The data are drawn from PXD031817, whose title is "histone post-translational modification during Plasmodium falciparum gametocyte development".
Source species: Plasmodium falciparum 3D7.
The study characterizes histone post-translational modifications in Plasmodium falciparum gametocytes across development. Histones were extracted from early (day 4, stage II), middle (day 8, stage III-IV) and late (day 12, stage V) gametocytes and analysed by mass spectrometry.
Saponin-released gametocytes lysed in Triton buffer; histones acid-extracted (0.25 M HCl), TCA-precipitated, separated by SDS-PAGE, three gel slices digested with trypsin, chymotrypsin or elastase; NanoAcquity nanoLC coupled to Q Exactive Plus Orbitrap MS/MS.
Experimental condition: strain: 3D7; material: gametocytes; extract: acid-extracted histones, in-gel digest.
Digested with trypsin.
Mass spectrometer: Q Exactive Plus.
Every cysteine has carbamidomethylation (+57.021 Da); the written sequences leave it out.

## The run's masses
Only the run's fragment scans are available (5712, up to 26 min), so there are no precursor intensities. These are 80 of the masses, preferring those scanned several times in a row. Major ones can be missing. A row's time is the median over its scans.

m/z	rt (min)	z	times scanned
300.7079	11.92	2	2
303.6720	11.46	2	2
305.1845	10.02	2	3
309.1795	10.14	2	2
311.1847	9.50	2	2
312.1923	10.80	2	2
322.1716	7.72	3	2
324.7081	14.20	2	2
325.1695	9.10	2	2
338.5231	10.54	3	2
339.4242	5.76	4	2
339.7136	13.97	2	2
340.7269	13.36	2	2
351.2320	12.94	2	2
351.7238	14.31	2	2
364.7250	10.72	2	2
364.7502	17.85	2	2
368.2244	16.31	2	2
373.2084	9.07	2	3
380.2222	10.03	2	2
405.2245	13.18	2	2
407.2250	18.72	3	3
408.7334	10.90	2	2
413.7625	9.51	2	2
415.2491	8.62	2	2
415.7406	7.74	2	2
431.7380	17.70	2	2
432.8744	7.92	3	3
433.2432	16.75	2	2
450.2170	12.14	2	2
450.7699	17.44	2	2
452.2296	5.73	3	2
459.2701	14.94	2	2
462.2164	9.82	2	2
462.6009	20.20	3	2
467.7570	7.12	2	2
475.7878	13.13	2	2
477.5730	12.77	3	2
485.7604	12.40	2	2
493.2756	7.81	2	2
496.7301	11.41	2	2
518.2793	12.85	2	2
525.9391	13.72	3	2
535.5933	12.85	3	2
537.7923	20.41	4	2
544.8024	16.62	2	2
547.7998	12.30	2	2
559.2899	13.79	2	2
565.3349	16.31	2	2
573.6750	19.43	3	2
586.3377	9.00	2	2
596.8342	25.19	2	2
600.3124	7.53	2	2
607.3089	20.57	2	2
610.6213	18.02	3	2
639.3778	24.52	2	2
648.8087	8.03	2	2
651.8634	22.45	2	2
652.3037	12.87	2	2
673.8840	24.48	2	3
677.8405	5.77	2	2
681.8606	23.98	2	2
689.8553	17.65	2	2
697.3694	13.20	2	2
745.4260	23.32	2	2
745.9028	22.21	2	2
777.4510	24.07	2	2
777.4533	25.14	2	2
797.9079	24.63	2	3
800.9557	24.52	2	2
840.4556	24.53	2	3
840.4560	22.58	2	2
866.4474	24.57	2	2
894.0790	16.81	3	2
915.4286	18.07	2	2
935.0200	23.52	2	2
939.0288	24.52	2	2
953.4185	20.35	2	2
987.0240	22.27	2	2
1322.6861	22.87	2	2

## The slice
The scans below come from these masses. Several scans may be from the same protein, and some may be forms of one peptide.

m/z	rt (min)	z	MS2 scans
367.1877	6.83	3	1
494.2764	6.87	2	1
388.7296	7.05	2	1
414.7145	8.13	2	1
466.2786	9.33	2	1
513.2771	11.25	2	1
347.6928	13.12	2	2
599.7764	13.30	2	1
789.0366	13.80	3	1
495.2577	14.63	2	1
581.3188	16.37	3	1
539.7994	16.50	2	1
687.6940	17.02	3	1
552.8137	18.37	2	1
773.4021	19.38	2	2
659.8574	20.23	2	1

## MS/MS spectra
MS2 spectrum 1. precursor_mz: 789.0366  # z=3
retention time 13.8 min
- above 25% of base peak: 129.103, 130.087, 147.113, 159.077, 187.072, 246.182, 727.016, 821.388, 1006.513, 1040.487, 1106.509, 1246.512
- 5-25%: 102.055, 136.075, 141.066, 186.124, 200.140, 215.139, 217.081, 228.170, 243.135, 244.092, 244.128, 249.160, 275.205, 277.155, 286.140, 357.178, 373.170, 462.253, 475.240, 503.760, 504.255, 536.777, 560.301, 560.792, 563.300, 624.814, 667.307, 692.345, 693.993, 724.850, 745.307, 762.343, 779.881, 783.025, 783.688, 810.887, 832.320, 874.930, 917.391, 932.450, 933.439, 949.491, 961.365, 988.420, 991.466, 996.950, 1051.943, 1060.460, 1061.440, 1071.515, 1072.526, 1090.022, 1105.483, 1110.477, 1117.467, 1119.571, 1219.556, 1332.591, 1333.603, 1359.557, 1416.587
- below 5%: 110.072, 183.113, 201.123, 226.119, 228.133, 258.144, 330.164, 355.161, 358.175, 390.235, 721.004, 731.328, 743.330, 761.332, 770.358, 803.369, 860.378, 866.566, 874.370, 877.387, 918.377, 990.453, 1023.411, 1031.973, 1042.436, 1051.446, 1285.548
Ion assignments: y1 = 147.113, y2 = 246.182, y4 = 462.253, y5 = 563.300, y6 = 692.345, y7 = 821.388, y8 = 949.491, y8(2+) = 475.240, y9 = 1006.513, y9(2+) = 503.760, y10 = 1119.571, y10(2+) = 560.301, y11(2+) = 624.814, y13(2+) = 724.850, y15(2+) = 810.887, y16(2+) = 874.930, y17(2+) = 932.450, y18(2+) = 996.950, y19(2+) = 1040.487, y19(3+) = 693.993, y20(2+) = 1090.022, y20(3+) = 727.016, b2 = 187.072, b3 = 286.140, b4 = 373.170, b9 = 917.391, b10 = 988.420, b11 = 1117.467, b12 = 1246.512, b14 = 1416.587, b20(2+) = 1060.460, y1-H2O = 129.103, y1-NH3 = 130.087, y2-H2O = 228.170, y7-H2O = 803.369, y19-NH3(2+) = 1031.973, b4-H2O = 355.161, b20-H2O(2+) = 1051.446, b20-NH3(2+) = 1051.943, a2 = 159.077, a3 = 258.144, precursor-H2O(3+) = 783.025, int. KG = 186.124, int. EL-CO = 215.139, int. SE = 217.081, int. EL = 243.135, int. GDA = 244.092, int. DK = 244.128, imm. E = 102.055
Ranking:
1. GEVSEDKGDAEELGKEETSEVK	99%
From: Exported protein family 1 (PF3D7_0114000, B9ZSJ2)

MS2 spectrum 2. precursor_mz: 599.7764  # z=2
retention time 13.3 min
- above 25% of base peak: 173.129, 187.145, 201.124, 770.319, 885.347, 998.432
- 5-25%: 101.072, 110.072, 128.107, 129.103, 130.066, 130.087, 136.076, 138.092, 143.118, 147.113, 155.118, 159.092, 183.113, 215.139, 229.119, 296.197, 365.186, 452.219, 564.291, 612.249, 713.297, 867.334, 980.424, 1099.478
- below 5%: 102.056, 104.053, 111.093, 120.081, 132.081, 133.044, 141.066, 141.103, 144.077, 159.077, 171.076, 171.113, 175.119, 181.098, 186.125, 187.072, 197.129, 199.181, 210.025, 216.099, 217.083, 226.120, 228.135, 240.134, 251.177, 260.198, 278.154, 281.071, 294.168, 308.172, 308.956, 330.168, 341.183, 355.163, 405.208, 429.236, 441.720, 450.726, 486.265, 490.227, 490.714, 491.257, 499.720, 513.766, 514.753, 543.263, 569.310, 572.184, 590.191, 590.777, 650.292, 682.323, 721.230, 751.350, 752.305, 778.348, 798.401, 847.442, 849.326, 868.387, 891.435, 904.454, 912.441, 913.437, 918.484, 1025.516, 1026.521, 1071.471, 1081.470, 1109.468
Ion assignments: y1 = 147.113, y2 = 278.154, y3 = 365.186, y4 = 452.219, y5 = 612.249, y6 = 713.297, y7 = 770.319, y8 = 885.347, y9 = 998.432, y9(2+) = 499.720, y10 = 1099.478, b2 = 201.124, b4 = 429.236, y1-H2O = 129.103, y1-NH3 = 130.087, y7-H2O = 752.305, y8-H2O = 867.334, y9-H2O = 980.424, y9-H2O(2+) = 490.714, y10-H2O = 1081.470, b2-H2O = 183.113, b3-H2O = 296.197, a2 = 173.129, precursor-H2O(2+) = 590.777, int. GT-H2O = 141.066, int. GT = 159.077, int. TI-CO = 187.145, int. TI-H2O = 197.129, int. TI = 215.139, int. ID = 229.119, int. TID = 330.168, imm. M = 104.053, imm. C(cam) = 133.044
Ranking:
1. VTIDGTCSSMK	99%
From: Transmembrane protein (PF3D7_0713700, C0H4M7)

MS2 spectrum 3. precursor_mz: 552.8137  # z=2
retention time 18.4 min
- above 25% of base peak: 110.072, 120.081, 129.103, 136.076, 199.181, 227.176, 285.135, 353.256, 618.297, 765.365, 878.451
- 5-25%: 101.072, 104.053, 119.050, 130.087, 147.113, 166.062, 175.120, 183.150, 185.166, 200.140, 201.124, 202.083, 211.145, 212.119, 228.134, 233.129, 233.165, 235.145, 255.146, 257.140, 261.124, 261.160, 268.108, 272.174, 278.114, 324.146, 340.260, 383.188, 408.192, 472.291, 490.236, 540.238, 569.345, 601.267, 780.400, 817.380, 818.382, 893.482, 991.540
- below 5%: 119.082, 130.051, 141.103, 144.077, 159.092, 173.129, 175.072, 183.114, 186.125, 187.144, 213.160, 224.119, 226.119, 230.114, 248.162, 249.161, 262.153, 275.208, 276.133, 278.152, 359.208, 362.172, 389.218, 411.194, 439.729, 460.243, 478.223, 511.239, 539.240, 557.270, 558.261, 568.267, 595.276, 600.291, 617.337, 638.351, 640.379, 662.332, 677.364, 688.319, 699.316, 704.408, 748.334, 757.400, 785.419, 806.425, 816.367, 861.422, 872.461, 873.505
Ion assignments: y1 = 175.120, y2 = 262.153, y4 = 490.236, y5 = 618.297, y6 = 765.365, y6(2+) = 383.188, y7 = 878.451, y7(2+) = 439.729, y8 = 991.540, b2 = 227.176, b3 = 340.260, y5-H2O = 600.291, y5-NH3 = 601.267, y6-NH3 = 748.334, y7-NH3 = 861.422, a2 = 199.181, int. IFQ = 389.218, imm. Q = 101.072, imm. F = 120.081
Ranking:
1. LIIFQNNSR	99%
From: Mitochondrial carrier protein, putative (PF3D7_0108800, Q8I254)

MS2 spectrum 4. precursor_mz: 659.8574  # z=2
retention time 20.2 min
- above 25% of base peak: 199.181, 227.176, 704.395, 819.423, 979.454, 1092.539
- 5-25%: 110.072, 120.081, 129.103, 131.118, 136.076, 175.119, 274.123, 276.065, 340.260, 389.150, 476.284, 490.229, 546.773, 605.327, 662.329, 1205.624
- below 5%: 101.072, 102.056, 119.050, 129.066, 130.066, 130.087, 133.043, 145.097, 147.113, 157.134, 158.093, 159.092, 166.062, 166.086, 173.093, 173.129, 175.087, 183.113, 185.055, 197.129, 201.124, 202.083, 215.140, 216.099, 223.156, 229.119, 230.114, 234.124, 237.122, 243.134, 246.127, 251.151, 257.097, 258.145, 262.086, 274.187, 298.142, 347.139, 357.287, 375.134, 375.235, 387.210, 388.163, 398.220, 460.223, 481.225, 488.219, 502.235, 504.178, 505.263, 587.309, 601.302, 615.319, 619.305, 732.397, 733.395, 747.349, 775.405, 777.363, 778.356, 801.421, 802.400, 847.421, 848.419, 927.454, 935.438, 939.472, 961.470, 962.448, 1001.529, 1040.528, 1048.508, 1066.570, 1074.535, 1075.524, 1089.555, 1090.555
Ion assignments: y1 = 175.119, y2 = 274.187, y3 = 375.235, y4 = 476.284, y5 = 605.327, y6 = 704.395, y7 = 819.423, y8 = 979.454, y8(2+) = 490.229, y9 = 1092.539, y9(2+) = 546.773, y10 = 1205.624, b2 = 227.176, b3 = 340.260, b5 = 615.319, y1-NH3 = 158.093, y7-NH3 = 802.400, y8-H2O(2+) = 481.225, y9-H2O = 1074.535, a2 = 199.181, int. TV-CO = 173.129, int. TV-H2O = 183.113, int. TV = 201.124, int. VE = 229.119, int. LC-CO = 246.127, int. LC = 274.123, int. CD = 276.065, int. CDV = 375.134, int. ILC = 387.210, int. LCD = 389.150, int. LCDV = 488.219, int. ILCD = 502.235, int. CDVE = 504.178, imm. E = 102.056, imm. C(cam) = 133.043
Ranking:
1. IILCDVETTVR	99%
From: Exported protein family 1 (PF3D7_0114000, B9ZSJ2)

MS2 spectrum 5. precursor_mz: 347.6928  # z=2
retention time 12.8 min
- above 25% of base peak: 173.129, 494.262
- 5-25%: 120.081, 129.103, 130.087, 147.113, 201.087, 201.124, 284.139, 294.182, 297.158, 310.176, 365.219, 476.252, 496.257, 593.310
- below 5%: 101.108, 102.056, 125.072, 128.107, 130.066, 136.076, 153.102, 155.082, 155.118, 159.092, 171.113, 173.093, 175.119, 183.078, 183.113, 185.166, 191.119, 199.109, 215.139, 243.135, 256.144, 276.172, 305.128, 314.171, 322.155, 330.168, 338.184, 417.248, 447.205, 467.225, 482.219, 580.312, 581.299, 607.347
Ion assignments: none made
Ranking: none found

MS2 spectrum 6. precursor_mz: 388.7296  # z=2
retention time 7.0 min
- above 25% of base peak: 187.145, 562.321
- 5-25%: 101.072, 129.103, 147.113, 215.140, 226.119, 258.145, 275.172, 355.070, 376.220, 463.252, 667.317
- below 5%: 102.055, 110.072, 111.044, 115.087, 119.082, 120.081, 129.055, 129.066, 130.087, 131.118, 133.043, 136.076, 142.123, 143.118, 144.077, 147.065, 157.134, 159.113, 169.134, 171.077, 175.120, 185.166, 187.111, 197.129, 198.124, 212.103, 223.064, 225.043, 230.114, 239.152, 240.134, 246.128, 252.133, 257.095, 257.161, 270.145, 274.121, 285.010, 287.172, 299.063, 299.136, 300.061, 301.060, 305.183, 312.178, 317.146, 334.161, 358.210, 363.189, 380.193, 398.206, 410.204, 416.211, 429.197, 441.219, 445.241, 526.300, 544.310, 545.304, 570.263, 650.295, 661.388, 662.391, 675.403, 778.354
Ion assignments: y1 = 147.113, y2 = 275.172, y3 = 376.220, y4 = 463.252, y5 = 562.321, y6 = 675.403, b2 = 215.140, y1-H2O = 129.103, y1-NH3 = 130.087, y2-H2O = 257.161, y2-NH3 = 258.145, y3-H2O = 358.210, y4-H2O = 445.241, y5-H2O = 544.310, b2-H2O = 197.129, a2 = 187.145, int. TQ-H2O = 212.103, int. TQ = 230.114, int. STQ-H2O = 299.136, int. STQ = 317.146, imm. Q = 101.072
Ranking:
1. TIVSTQK	99%
From: 60S ribosomal protein L6, putative (PF3D7_1323100, Q8IE85)

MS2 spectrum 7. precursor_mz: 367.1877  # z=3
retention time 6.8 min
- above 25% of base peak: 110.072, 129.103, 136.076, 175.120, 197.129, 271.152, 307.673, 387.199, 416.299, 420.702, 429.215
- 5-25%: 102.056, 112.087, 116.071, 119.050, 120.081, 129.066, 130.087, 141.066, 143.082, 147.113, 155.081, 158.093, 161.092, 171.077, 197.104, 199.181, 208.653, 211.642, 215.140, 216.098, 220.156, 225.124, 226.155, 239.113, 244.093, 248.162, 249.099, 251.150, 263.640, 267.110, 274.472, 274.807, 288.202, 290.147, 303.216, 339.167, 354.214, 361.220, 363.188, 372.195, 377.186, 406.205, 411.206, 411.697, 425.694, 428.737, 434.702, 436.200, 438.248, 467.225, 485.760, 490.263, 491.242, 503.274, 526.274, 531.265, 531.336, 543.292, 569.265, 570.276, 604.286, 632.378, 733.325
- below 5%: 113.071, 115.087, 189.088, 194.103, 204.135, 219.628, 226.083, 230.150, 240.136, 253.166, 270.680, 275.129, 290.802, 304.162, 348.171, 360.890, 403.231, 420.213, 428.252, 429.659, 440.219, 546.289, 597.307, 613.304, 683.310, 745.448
Ion assignments: y1 = 175.120, y2 = 290.147, y5(2+) = 307.673, y6(2+) = 372.195, y7(2+) = 429.215, y8(2+) = 485.760, y1-NH3 = 158.093, y4-NH3 = 526.274, y4-NH3(2+) = 263.640, y5-NH3 = 597.307, y6-H2O(2+) = 363.188, y7-H2O(2+) = 420.213, y7-NH3(2+) = 420.702, b2-H2O = 225.124, b3-H2O = 339.167, a1 = 102.056, a2 = 215.140, imm. R-NH3 = 112.087
Ranking:
1. ELNEAPRDR	95%
From: 60S ribosomal protein L12, putative (PF3D7_0517000, Q8I3T8)

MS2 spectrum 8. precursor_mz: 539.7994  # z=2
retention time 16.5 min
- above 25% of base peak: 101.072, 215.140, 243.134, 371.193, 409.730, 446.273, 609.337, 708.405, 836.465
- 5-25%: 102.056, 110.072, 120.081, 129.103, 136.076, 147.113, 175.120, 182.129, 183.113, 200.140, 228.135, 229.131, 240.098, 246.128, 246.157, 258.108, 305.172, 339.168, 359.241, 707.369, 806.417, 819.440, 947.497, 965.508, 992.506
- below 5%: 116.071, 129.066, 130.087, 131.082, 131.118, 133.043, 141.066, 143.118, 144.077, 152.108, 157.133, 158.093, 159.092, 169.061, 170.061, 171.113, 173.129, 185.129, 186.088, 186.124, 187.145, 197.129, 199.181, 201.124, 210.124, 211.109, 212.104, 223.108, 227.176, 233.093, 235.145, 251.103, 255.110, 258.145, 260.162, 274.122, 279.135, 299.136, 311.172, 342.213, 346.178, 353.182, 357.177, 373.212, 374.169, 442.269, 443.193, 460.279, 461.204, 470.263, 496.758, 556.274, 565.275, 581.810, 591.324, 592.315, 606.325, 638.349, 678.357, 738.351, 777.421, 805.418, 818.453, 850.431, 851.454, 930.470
Ion assignments: y1 = 175.120, y2 = 246.157, y3 = 359.241, y4 = 446.273, y5 = 609.337, y5(2+) = 305.172, y6 = 708.405, y7 = 836.465, y8 = 965.508, b2 = 243.134, b3 = 371.193, b4 = 470.263, y1-NH3 = 158.093, y2-NH3 = 229.131, y3-NH3 = 342.213, y5-H2O = 591.324, y5-NH3 = 592.315, y7-H2O = 818.453, y7-NH3 = 819.440, y7-H2O(2+) = 409.730, y8-H2O = 947.497, b3-H2O = 353.182, a2 = 215.140, a4 = 442.269, int. IA-CO = 157.133, int. SI-CO = 173.129, int. SI-H2O = 183.113, int. IA = 185.129, int. QV-CO = 200.140, int. SI = 201.124, int. YS-CO = 223.108, int. QV = 228.135, int. YS-H2O = 233.093, int. EQ-H2O = 240.098, int. YS = 251.103, int. EQ = 258.108, int. EQV-H2O = 339.168, int. EQV = 357.177, imm. Q = 101.072, imm. E = 102.056, imm. Y = 136.076
Ranking:
1. LEQVYSIAR	99%
From: 60S ribosomal protein L12, putative (PF3D7_0517000, Q8I3T8)

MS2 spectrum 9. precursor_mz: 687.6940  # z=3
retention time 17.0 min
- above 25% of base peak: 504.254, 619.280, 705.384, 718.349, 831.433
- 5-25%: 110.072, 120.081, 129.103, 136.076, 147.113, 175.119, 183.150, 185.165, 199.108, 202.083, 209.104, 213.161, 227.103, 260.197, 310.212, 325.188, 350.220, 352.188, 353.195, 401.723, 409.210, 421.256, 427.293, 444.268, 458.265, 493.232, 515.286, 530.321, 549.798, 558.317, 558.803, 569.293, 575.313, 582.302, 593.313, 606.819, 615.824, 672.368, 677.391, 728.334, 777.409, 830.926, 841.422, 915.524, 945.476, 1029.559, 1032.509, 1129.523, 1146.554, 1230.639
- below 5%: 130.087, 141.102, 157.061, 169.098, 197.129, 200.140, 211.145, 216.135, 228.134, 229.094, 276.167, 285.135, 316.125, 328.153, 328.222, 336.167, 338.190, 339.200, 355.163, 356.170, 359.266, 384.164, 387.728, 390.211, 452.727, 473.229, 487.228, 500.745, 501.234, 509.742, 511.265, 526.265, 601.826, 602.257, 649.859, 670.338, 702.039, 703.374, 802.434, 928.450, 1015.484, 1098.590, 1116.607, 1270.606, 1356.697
Ion assignments: y1 = 175.119, y2 = 276.167, y3 = 390.211, y4 = 504.254, y5 = 619.280, y6 = 718.349, y7 = 831.433, y8 = 945.476, y9 = 1032.509, y10 = 1146.554, y12 = 1356.697, b2 = 213.161, b3 = 350.220, b4 = 421.256, b5 = 558.317, b6 = 705.384, b6(2+) = 353.195, b7 = 802.434, b7(2+) = 401.723, b8 = 915.524, b8(2+) = 458.265, b9 = 1029.559, b9(2+) = 515.286, b10 = 1116.607, b10(2+) = 558.803, b11 = 1230.639, b11(2+) = 615.824, b12(2+) = 672.368, y4-NH3 = 487.228, y5-NH3 = 602.257, y8-NH3 = 928.450, y9-NH3 = 1015.484, y10-NH3 = 1129.523, y12-NH3(2+) = 670.338, b10-H2O = 1098.590, b10-H2O(2+) = 549.798, b11-H2O(2+) = 606.819, a2 = 185.165, a5 = 530.321, a6 = 677.391, int. PI-CO = 183.150, int. IN-CO = 200.140, int. NS = 202.083, int. HA = 209.104, int. PI = 211.145, int. IN = 228.134, int. NN = 229.094, int. HF = 285.135, int. NSN = 316.125, int. PIN = 325.188, int. AHF = 356.170, int. HAHF = 493.232, int. PINSN = 526.265, imm. H = 110.072, imm. F = 120.081
Ranking:
1. LVHAHFPINSNIVDNNTR	99%
From: 60S ribosomal protein L6, putative (PF3D7_1323100, Q8IE85)

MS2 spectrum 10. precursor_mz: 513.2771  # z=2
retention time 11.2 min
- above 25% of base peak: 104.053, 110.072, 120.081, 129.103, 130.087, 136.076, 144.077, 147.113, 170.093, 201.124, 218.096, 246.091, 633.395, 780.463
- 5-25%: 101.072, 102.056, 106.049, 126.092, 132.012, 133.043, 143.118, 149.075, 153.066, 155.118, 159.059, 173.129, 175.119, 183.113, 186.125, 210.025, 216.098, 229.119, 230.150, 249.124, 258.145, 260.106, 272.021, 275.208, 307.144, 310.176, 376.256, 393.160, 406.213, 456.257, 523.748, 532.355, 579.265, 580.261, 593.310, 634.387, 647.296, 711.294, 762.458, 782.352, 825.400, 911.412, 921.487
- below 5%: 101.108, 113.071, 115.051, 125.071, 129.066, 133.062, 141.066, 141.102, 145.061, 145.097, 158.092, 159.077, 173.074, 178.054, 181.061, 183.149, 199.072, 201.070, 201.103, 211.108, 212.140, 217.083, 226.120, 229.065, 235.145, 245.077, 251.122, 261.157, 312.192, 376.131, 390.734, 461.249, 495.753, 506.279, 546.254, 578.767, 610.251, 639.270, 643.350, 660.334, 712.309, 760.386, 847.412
Ion assignments: y1 = 147.113, y2 = 275.208, y3 = 376.256, y6 = 633.395, y7 = 780.463, y7(2+) = 390.734, y8(2+) = 456.257, b2 = 246.091, b3 = 393.160, y1-H2O = 129.103, y1-NH3 = 130.087, y7-H2O = 762.458, b2-NH3 = 229.065, b3-NH3 = 376.131, a2 = 218.096, int. TGV = 258.145, imm. K = 101.108, imm. M = 104.053, imm. F = 120.081
Ranking:
1. NMFTGVTKK	99%
From: 60S ribosomal protein L6, putative (PF3D7_1323100, Q8IE85)

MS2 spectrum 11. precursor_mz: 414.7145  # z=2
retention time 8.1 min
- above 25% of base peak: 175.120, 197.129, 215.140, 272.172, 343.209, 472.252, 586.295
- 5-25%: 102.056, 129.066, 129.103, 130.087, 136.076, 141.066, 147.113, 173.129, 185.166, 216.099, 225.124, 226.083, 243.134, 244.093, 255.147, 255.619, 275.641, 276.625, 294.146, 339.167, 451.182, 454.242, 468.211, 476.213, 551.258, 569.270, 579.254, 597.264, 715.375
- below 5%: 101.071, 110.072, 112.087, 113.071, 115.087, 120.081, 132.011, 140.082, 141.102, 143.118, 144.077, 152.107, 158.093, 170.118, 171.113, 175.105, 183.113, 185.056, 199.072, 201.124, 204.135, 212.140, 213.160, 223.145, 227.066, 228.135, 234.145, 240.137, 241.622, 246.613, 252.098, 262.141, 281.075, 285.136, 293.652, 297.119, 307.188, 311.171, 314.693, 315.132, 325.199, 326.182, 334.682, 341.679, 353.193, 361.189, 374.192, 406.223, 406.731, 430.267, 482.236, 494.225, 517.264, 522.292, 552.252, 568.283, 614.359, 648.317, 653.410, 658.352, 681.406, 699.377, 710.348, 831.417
Ion assignments: y1 = 175.120, y2 = 272.172, y3 = 343.209, y4 = 472.252, y5 = 586.295, y5(2+) = 293.652, y6 = 699.377, b2 = 243.134, y1-NH3 = 158.093, y2-NH3 = 255.147, y3-H2O = 325.199, y3-NH3 = 326.182, y4-H2O = 454.242, y5-H2O = 568.283, y5-NH3 = 569.270, y5-NH3(2+) = 285.136, y6-NH3(2+) = 341.679, b2-H2O = 225.124, b3-H2O = 339.167, b4-H2O = 468.211, a1 = 102.056, a2 = 215.140, int. NE-CO = 216.099, int. NE-H2O = 226.083, int. LN = 228.135, int. NE = 244.093, int. NEA-H2O = 297.119, int. NEA = 315.132, imm. R-NH3 = 112.087
Ranking:
1. ELNEAPR	99%
From: 60S ribosomal protein L12, putative (PF3D7_0517000, Q8I3T8)

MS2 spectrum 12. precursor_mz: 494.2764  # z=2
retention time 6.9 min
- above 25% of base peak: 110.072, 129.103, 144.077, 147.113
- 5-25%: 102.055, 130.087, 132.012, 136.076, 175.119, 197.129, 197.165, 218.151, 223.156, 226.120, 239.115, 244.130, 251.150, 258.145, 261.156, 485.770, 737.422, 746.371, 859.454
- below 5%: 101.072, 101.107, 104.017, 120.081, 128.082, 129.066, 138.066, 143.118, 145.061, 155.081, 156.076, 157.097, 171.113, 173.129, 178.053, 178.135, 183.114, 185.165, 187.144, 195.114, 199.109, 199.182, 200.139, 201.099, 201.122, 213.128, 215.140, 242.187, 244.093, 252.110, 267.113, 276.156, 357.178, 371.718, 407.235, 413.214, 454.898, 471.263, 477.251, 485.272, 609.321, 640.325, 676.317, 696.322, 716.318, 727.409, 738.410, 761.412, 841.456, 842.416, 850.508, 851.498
Ion assignments: y1 = 147.113, y2 = 261.156, y6 = 746.371, y7 = 859.454, b2 = 242.187, b4 = 485.272, b6 = 727.409, y1-H2O = 129.103, y1-NH3 = 130.087, y2-NH3 = 244.130, a1 = 101.107, precursor-NH3(2+) = 485.770, int. INE = 357.178, imm. E = 102.055
Ranking:
1. KINELENK	70%
From: SUN domain-containing protein, putative (PF3D7_1215100, Q8I5Q5), if the peptide is right

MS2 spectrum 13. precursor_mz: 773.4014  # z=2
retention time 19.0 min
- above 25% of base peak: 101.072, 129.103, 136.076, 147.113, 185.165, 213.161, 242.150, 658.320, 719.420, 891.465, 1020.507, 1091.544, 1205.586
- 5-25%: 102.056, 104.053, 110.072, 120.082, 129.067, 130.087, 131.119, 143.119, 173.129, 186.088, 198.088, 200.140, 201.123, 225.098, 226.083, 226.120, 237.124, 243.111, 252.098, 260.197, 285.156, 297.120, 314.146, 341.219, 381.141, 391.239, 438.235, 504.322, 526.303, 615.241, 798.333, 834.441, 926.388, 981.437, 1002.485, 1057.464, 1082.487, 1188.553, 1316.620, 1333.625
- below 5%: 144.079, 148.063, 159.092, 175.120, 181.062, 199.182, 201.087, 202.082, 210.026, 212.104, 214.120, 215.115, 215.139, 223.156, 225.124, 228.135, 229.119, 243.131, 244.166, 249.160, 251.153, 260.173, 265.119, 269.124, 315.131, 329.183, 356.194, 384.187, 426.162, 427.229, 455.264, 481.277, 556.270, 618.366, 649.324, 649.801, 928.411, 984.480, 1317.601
Ion assignments: y1 = 147.113, y2 = 260.197, y3 = 391.239, y4 = 504.322, y5 = 618.366, y6 = 719.420, y7 = 834.441, y8 = 891.465, y9 = 1020.507, y10 = 1091.544, y11 = 1205.586, b2 = 213.161, b3 = 341.219, b4 = 455.264, b5 = 526.303, y1-H2O = 129.103, y1-NH3 = 130.087, y9-H2O = 1002.485, y11-NH3 = 1188.553, y12-NH3 = 1316.620, y12-H2O(2+) = 658.320, b4-NH3 = 438.235, a2 = 185.165, int. NA = 186.088, int. NL-CO = 200.140, int. AE = 201.087, int. QN-CO = 215.115, int. NL = 228.135, int. LQ = 242.150, int. QN = 243.111, int. NAE-H2O = 297.120, int. QNA = 314.146, int. NAE = 315.131, int. TNL = 329.183, int. LQN = 356.194, int. LQNA = 427.229, imm. Q = 101.072, imm. E = 102.056, imm. M = 104.053
Ranking:
1. VLQNAEGDTNLMLK	99%
From: Exported protein family 1 (PF3D7_0114000, B9ZSJ2)

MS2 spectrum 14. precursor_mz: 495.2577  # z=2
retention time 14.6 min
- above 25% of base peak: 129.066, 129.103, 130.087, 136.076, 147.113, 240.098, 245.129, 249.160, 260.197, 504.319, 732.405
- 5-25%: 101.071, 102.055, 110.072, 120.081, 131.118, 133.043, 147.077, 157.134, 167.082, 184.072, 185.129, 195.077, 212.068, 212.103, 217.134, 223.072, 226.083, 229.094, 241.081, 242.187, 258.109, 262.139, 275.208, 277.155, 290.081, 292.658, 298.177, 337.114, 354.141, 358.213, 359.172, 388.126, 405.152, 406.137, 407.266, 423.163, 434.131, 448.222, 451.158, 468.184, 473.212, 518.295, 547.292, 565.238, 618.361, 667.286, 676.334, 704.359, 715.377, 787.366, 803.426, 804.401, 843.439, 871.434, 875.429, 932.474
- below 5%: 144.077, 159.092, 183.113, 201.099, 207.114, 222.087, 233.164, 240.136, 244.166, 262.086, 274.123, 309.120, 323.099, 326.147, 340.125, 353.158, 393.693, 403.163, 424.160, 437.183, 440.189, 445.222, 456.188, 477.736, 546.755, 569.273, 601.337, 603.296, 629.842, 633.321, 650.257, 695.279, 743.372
Ion assignments: y1 = 147.113, y2 = 260.197, y3 = 407.266, y4 = 504.319, y5 = 618.361, y6 = 732.405, b2 = 258.109, y1-H2O = 129.103, y1-NH3 = 130.087, y2-H2O = 242.187, y5-NH3 = 601.337, y6-NH3 = 715.377, y7-NH3 = 843.439, b2-H2O = 240.098, b2-NH3 = 241.081, b3-H2O = 354.141, b4-H2O = 468.184, b5-H2O = 565.238, a1 = 102.055, int. NNP = 326.147, int. PFI = 358.213, int. NPF = 359.172, int. NNPF = 473.212, imm. Q = 101.071, imm. F = 120.081
Ranking:
1. EQNNPFIK	99%
From: Exported protein family 1 (PF3D7_0114000, B9ZSJ2)

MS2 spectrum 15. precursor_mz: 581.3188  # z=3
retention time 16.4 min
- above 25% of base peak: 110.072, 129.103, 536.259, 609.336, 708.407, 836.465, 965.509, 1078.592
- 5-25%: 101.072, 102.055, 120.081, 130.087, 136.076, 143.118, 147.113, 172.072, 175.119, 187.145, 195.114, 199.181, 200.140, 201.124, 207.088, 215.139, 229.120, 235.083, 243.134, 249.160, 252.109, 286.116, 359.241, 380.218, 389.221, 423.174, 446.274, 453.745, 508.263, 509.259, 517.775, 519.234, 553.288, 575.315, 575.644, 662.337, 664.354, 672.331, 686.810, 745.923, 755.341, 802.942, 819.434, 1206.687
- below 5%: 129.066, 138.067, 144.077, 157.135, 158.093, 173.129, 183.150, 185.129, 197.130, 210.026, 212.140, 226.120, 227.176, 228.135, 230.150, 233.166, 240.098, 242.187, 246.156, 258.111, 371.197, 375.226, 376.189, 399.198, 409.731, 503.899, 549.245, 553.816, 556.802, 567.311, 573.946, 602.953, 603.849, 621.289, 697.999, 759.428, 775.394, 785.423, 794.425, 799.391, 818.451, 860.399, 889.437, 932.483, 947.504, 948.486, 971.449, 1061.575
Against scan 8, the neutral mass is about 663.35 Da heavier. Recurring here: that scan's y1, y2, y3, y4, y5, y6, y7 and y8.
Ion assignments: y1 = 175.119, y2 = 246.156, y3 = 359.241, y4 = 446.274, y5 = 609.336, y6 = 708.407, y7 = 836.465, y8 = 965.509, y9 = 1078.592, y10 = 1206.687, y10(2+) = 603.849, y13(2+) = 745.923, y14(2+) = 802.942, b2 = 252.109, b4 = 423.174, b5 = 536.259, b6 = 664.354, b7(2+) = 389.221, b8(2+) = 453.745, b9(2+) = 517.775, b10(2+) = 567.311, y1-NH3 = 158.093, y7-H2O = 818.451, y7-NH3 = 819.434, y7-H2O(2+) = 409.731, y8-H2O = 947.504, y8-NH3 = 948.486, y9-NH3 = 1061.575, y14-NH3(2+) = 794.425, b2-NH3 = 235.083, b5-NH3 = 519.234, b7-H2O = 759.428, b7-H2O(2+) = 380.218, b9-NH3(2+) = 509.259, a5 = 508.263, precursor-H2O(3+) = 575.315, precursor-NH3(3+) = 575.644, int. NG-CO = 144.077, int. IA-CO = 157.135, int. NG = 172.072, int. SI-CO = 173.129, int. IA = 185.129, int. NL-CO = 200.140, int. SI = 201.124, int. LE-CO = 215.139, int. NL = 228.135, int. EQ-H2O = 240.098, int. LK = 242.187, int. LE = 243.134, int. EQ = 258.111, int. NGN = 286.116, int. NGNL = 399.198, imm. Q = 101.072, imm. E = 102.055, imm. H = 110.072, imm. Y = 136.076
Ranking:
1. HNGNLKLEQVYSIAR	99%
From: 60S ribosomal protein L12, putative (PF3D7_0517000, Q8I3T8)

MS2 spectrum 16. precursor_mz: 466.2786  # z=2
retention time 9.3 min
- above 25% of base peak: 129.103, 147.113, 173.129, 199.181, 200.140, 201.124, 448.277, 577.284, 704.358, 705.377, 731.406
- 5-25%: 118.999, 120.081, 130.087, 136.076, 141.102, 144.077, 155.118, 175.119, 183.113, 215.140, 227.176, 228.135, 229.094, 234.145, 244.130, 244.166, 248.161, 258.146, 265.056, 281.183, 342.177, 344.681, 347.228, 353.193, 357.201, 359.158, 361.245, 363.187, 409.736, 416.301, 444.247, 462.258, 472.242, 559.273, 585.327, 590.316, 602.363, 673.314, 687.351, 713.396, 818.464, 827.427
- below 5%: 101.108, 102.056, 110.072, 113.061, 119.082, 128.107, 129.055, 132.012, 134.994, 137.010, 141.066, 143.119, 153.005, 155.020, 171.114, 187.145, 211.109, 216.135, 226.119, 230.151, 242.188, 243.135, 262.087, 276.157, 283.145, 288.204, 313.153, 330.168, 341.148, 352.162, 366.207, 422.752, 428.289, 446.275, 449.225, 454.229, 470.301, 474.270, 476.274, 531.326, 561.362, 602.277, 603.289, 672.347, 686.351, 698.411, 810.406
Ion assignments: y1 = 147.113, y2 = 234.145, y3 = 347.228, y4 = 462.258, y5 = 577.284, y6 = 705.377, y6(2+) = 353.193, y7 = 818.464, y7(2+) = 409.736, b2 = 227.176, b4 = 470.301, b5 = 585.327, b6 = 698.411, y1-H2O = 129.103, y1-NH3 = 130.087, y2-H2O = 216.135, y4-H2O = 444.247, y5-H2O = 559.273, y6-NH3(2+) = 344.681, a2 = 199.181, int. KDD = 359.158, int. IKDD = 472.242, imm. K = 101.108
Ranking:
1. LIKDDISK	99%
From: SUN domain-containing protein, putative (PF3D7_1215100, Q8I5Q5)

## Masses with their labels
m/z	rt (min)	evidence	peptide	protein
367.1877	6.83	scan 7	ELNEAPRDR	60S ribosomal protein L12, putative (Q8I3T8)
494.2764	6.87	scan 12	KINELENK (uncertain)	SUN domain-containing protein, putative (Q8I5Q5), if the peptide is right
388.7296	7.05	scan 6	TIVSTQK	60S ribosomal protein L6, putative (Q8IE85)
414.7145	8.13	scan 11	ELNEAPR	60S ribosomal protein L12, putative (Q8I3T8)
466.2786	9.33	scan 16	LIKDDISK	SUN domain-containing protein, putative (Q8I5Q5)
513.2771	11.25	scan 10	NMFTGVTKK	60S ribosomal protein L6, putative (Q8IE85)
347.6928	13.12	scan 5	unlabelled	-
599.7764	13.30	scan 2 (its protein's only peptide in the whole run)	VTIDGTCSSMK	Transmembrane protein (C0H4M7) (rests on one peptide)
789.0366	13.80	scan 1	GEVSEDKGDAEELGKEETSEVK	Exported protein family 1 (B9ZSJ2)
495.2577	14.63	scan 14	EQNNPFIK	Exported protein family 1 (B9ZSJ2)
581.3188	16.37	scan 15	HNGNLKLEQVYSIAR	60S ribosomal protein L12, putative (Q8I3T8)
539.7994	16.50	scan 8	LEQVYSIAR	60S ribosomal protein L12, putative (Q8I3T8)
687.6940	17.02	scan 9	LVHAHFPINSNIVDNNTR	60S ribosomal protein L6, putative (Q8IE85)
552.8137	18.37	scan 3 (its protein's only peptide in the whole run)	LIIFQNNSR	Mitochondrial carrier protein, putative (Q8I254) (rests on one peptide)
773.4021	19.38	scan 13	VLQNAEGDTNLMLK	Exported protein family 1 (B9ZSJ2)
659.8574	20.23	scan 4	IILCDVETTVR	Exported protein family 1 (B9ZSJ2)

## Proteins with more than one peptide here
- Scans 1, 4, 13 and 14: 4 peptides of Exported protein family 1 (PF3D7_0114000, B9ZSJ2). These scans cover residues 692-713, 1350-1357, 1417-1427 and 1433-1446 of its 1463 residues.
- Scans 6, 9 and 10: 3 peptides of 60S ribosomal protein L6, putative (PF3D7_1323100, Q8IE85). These scans cover residues 3-9, 78-86 and 93-110 of its 190 residues.
- Scans 7, 8, 11 and 15: 4 peptides of 60S ribosomal protein L12, putative (PF3D7_0517000, Q8I3T8). These scans cover residues 84-92 and 100-114 of its 165 residues.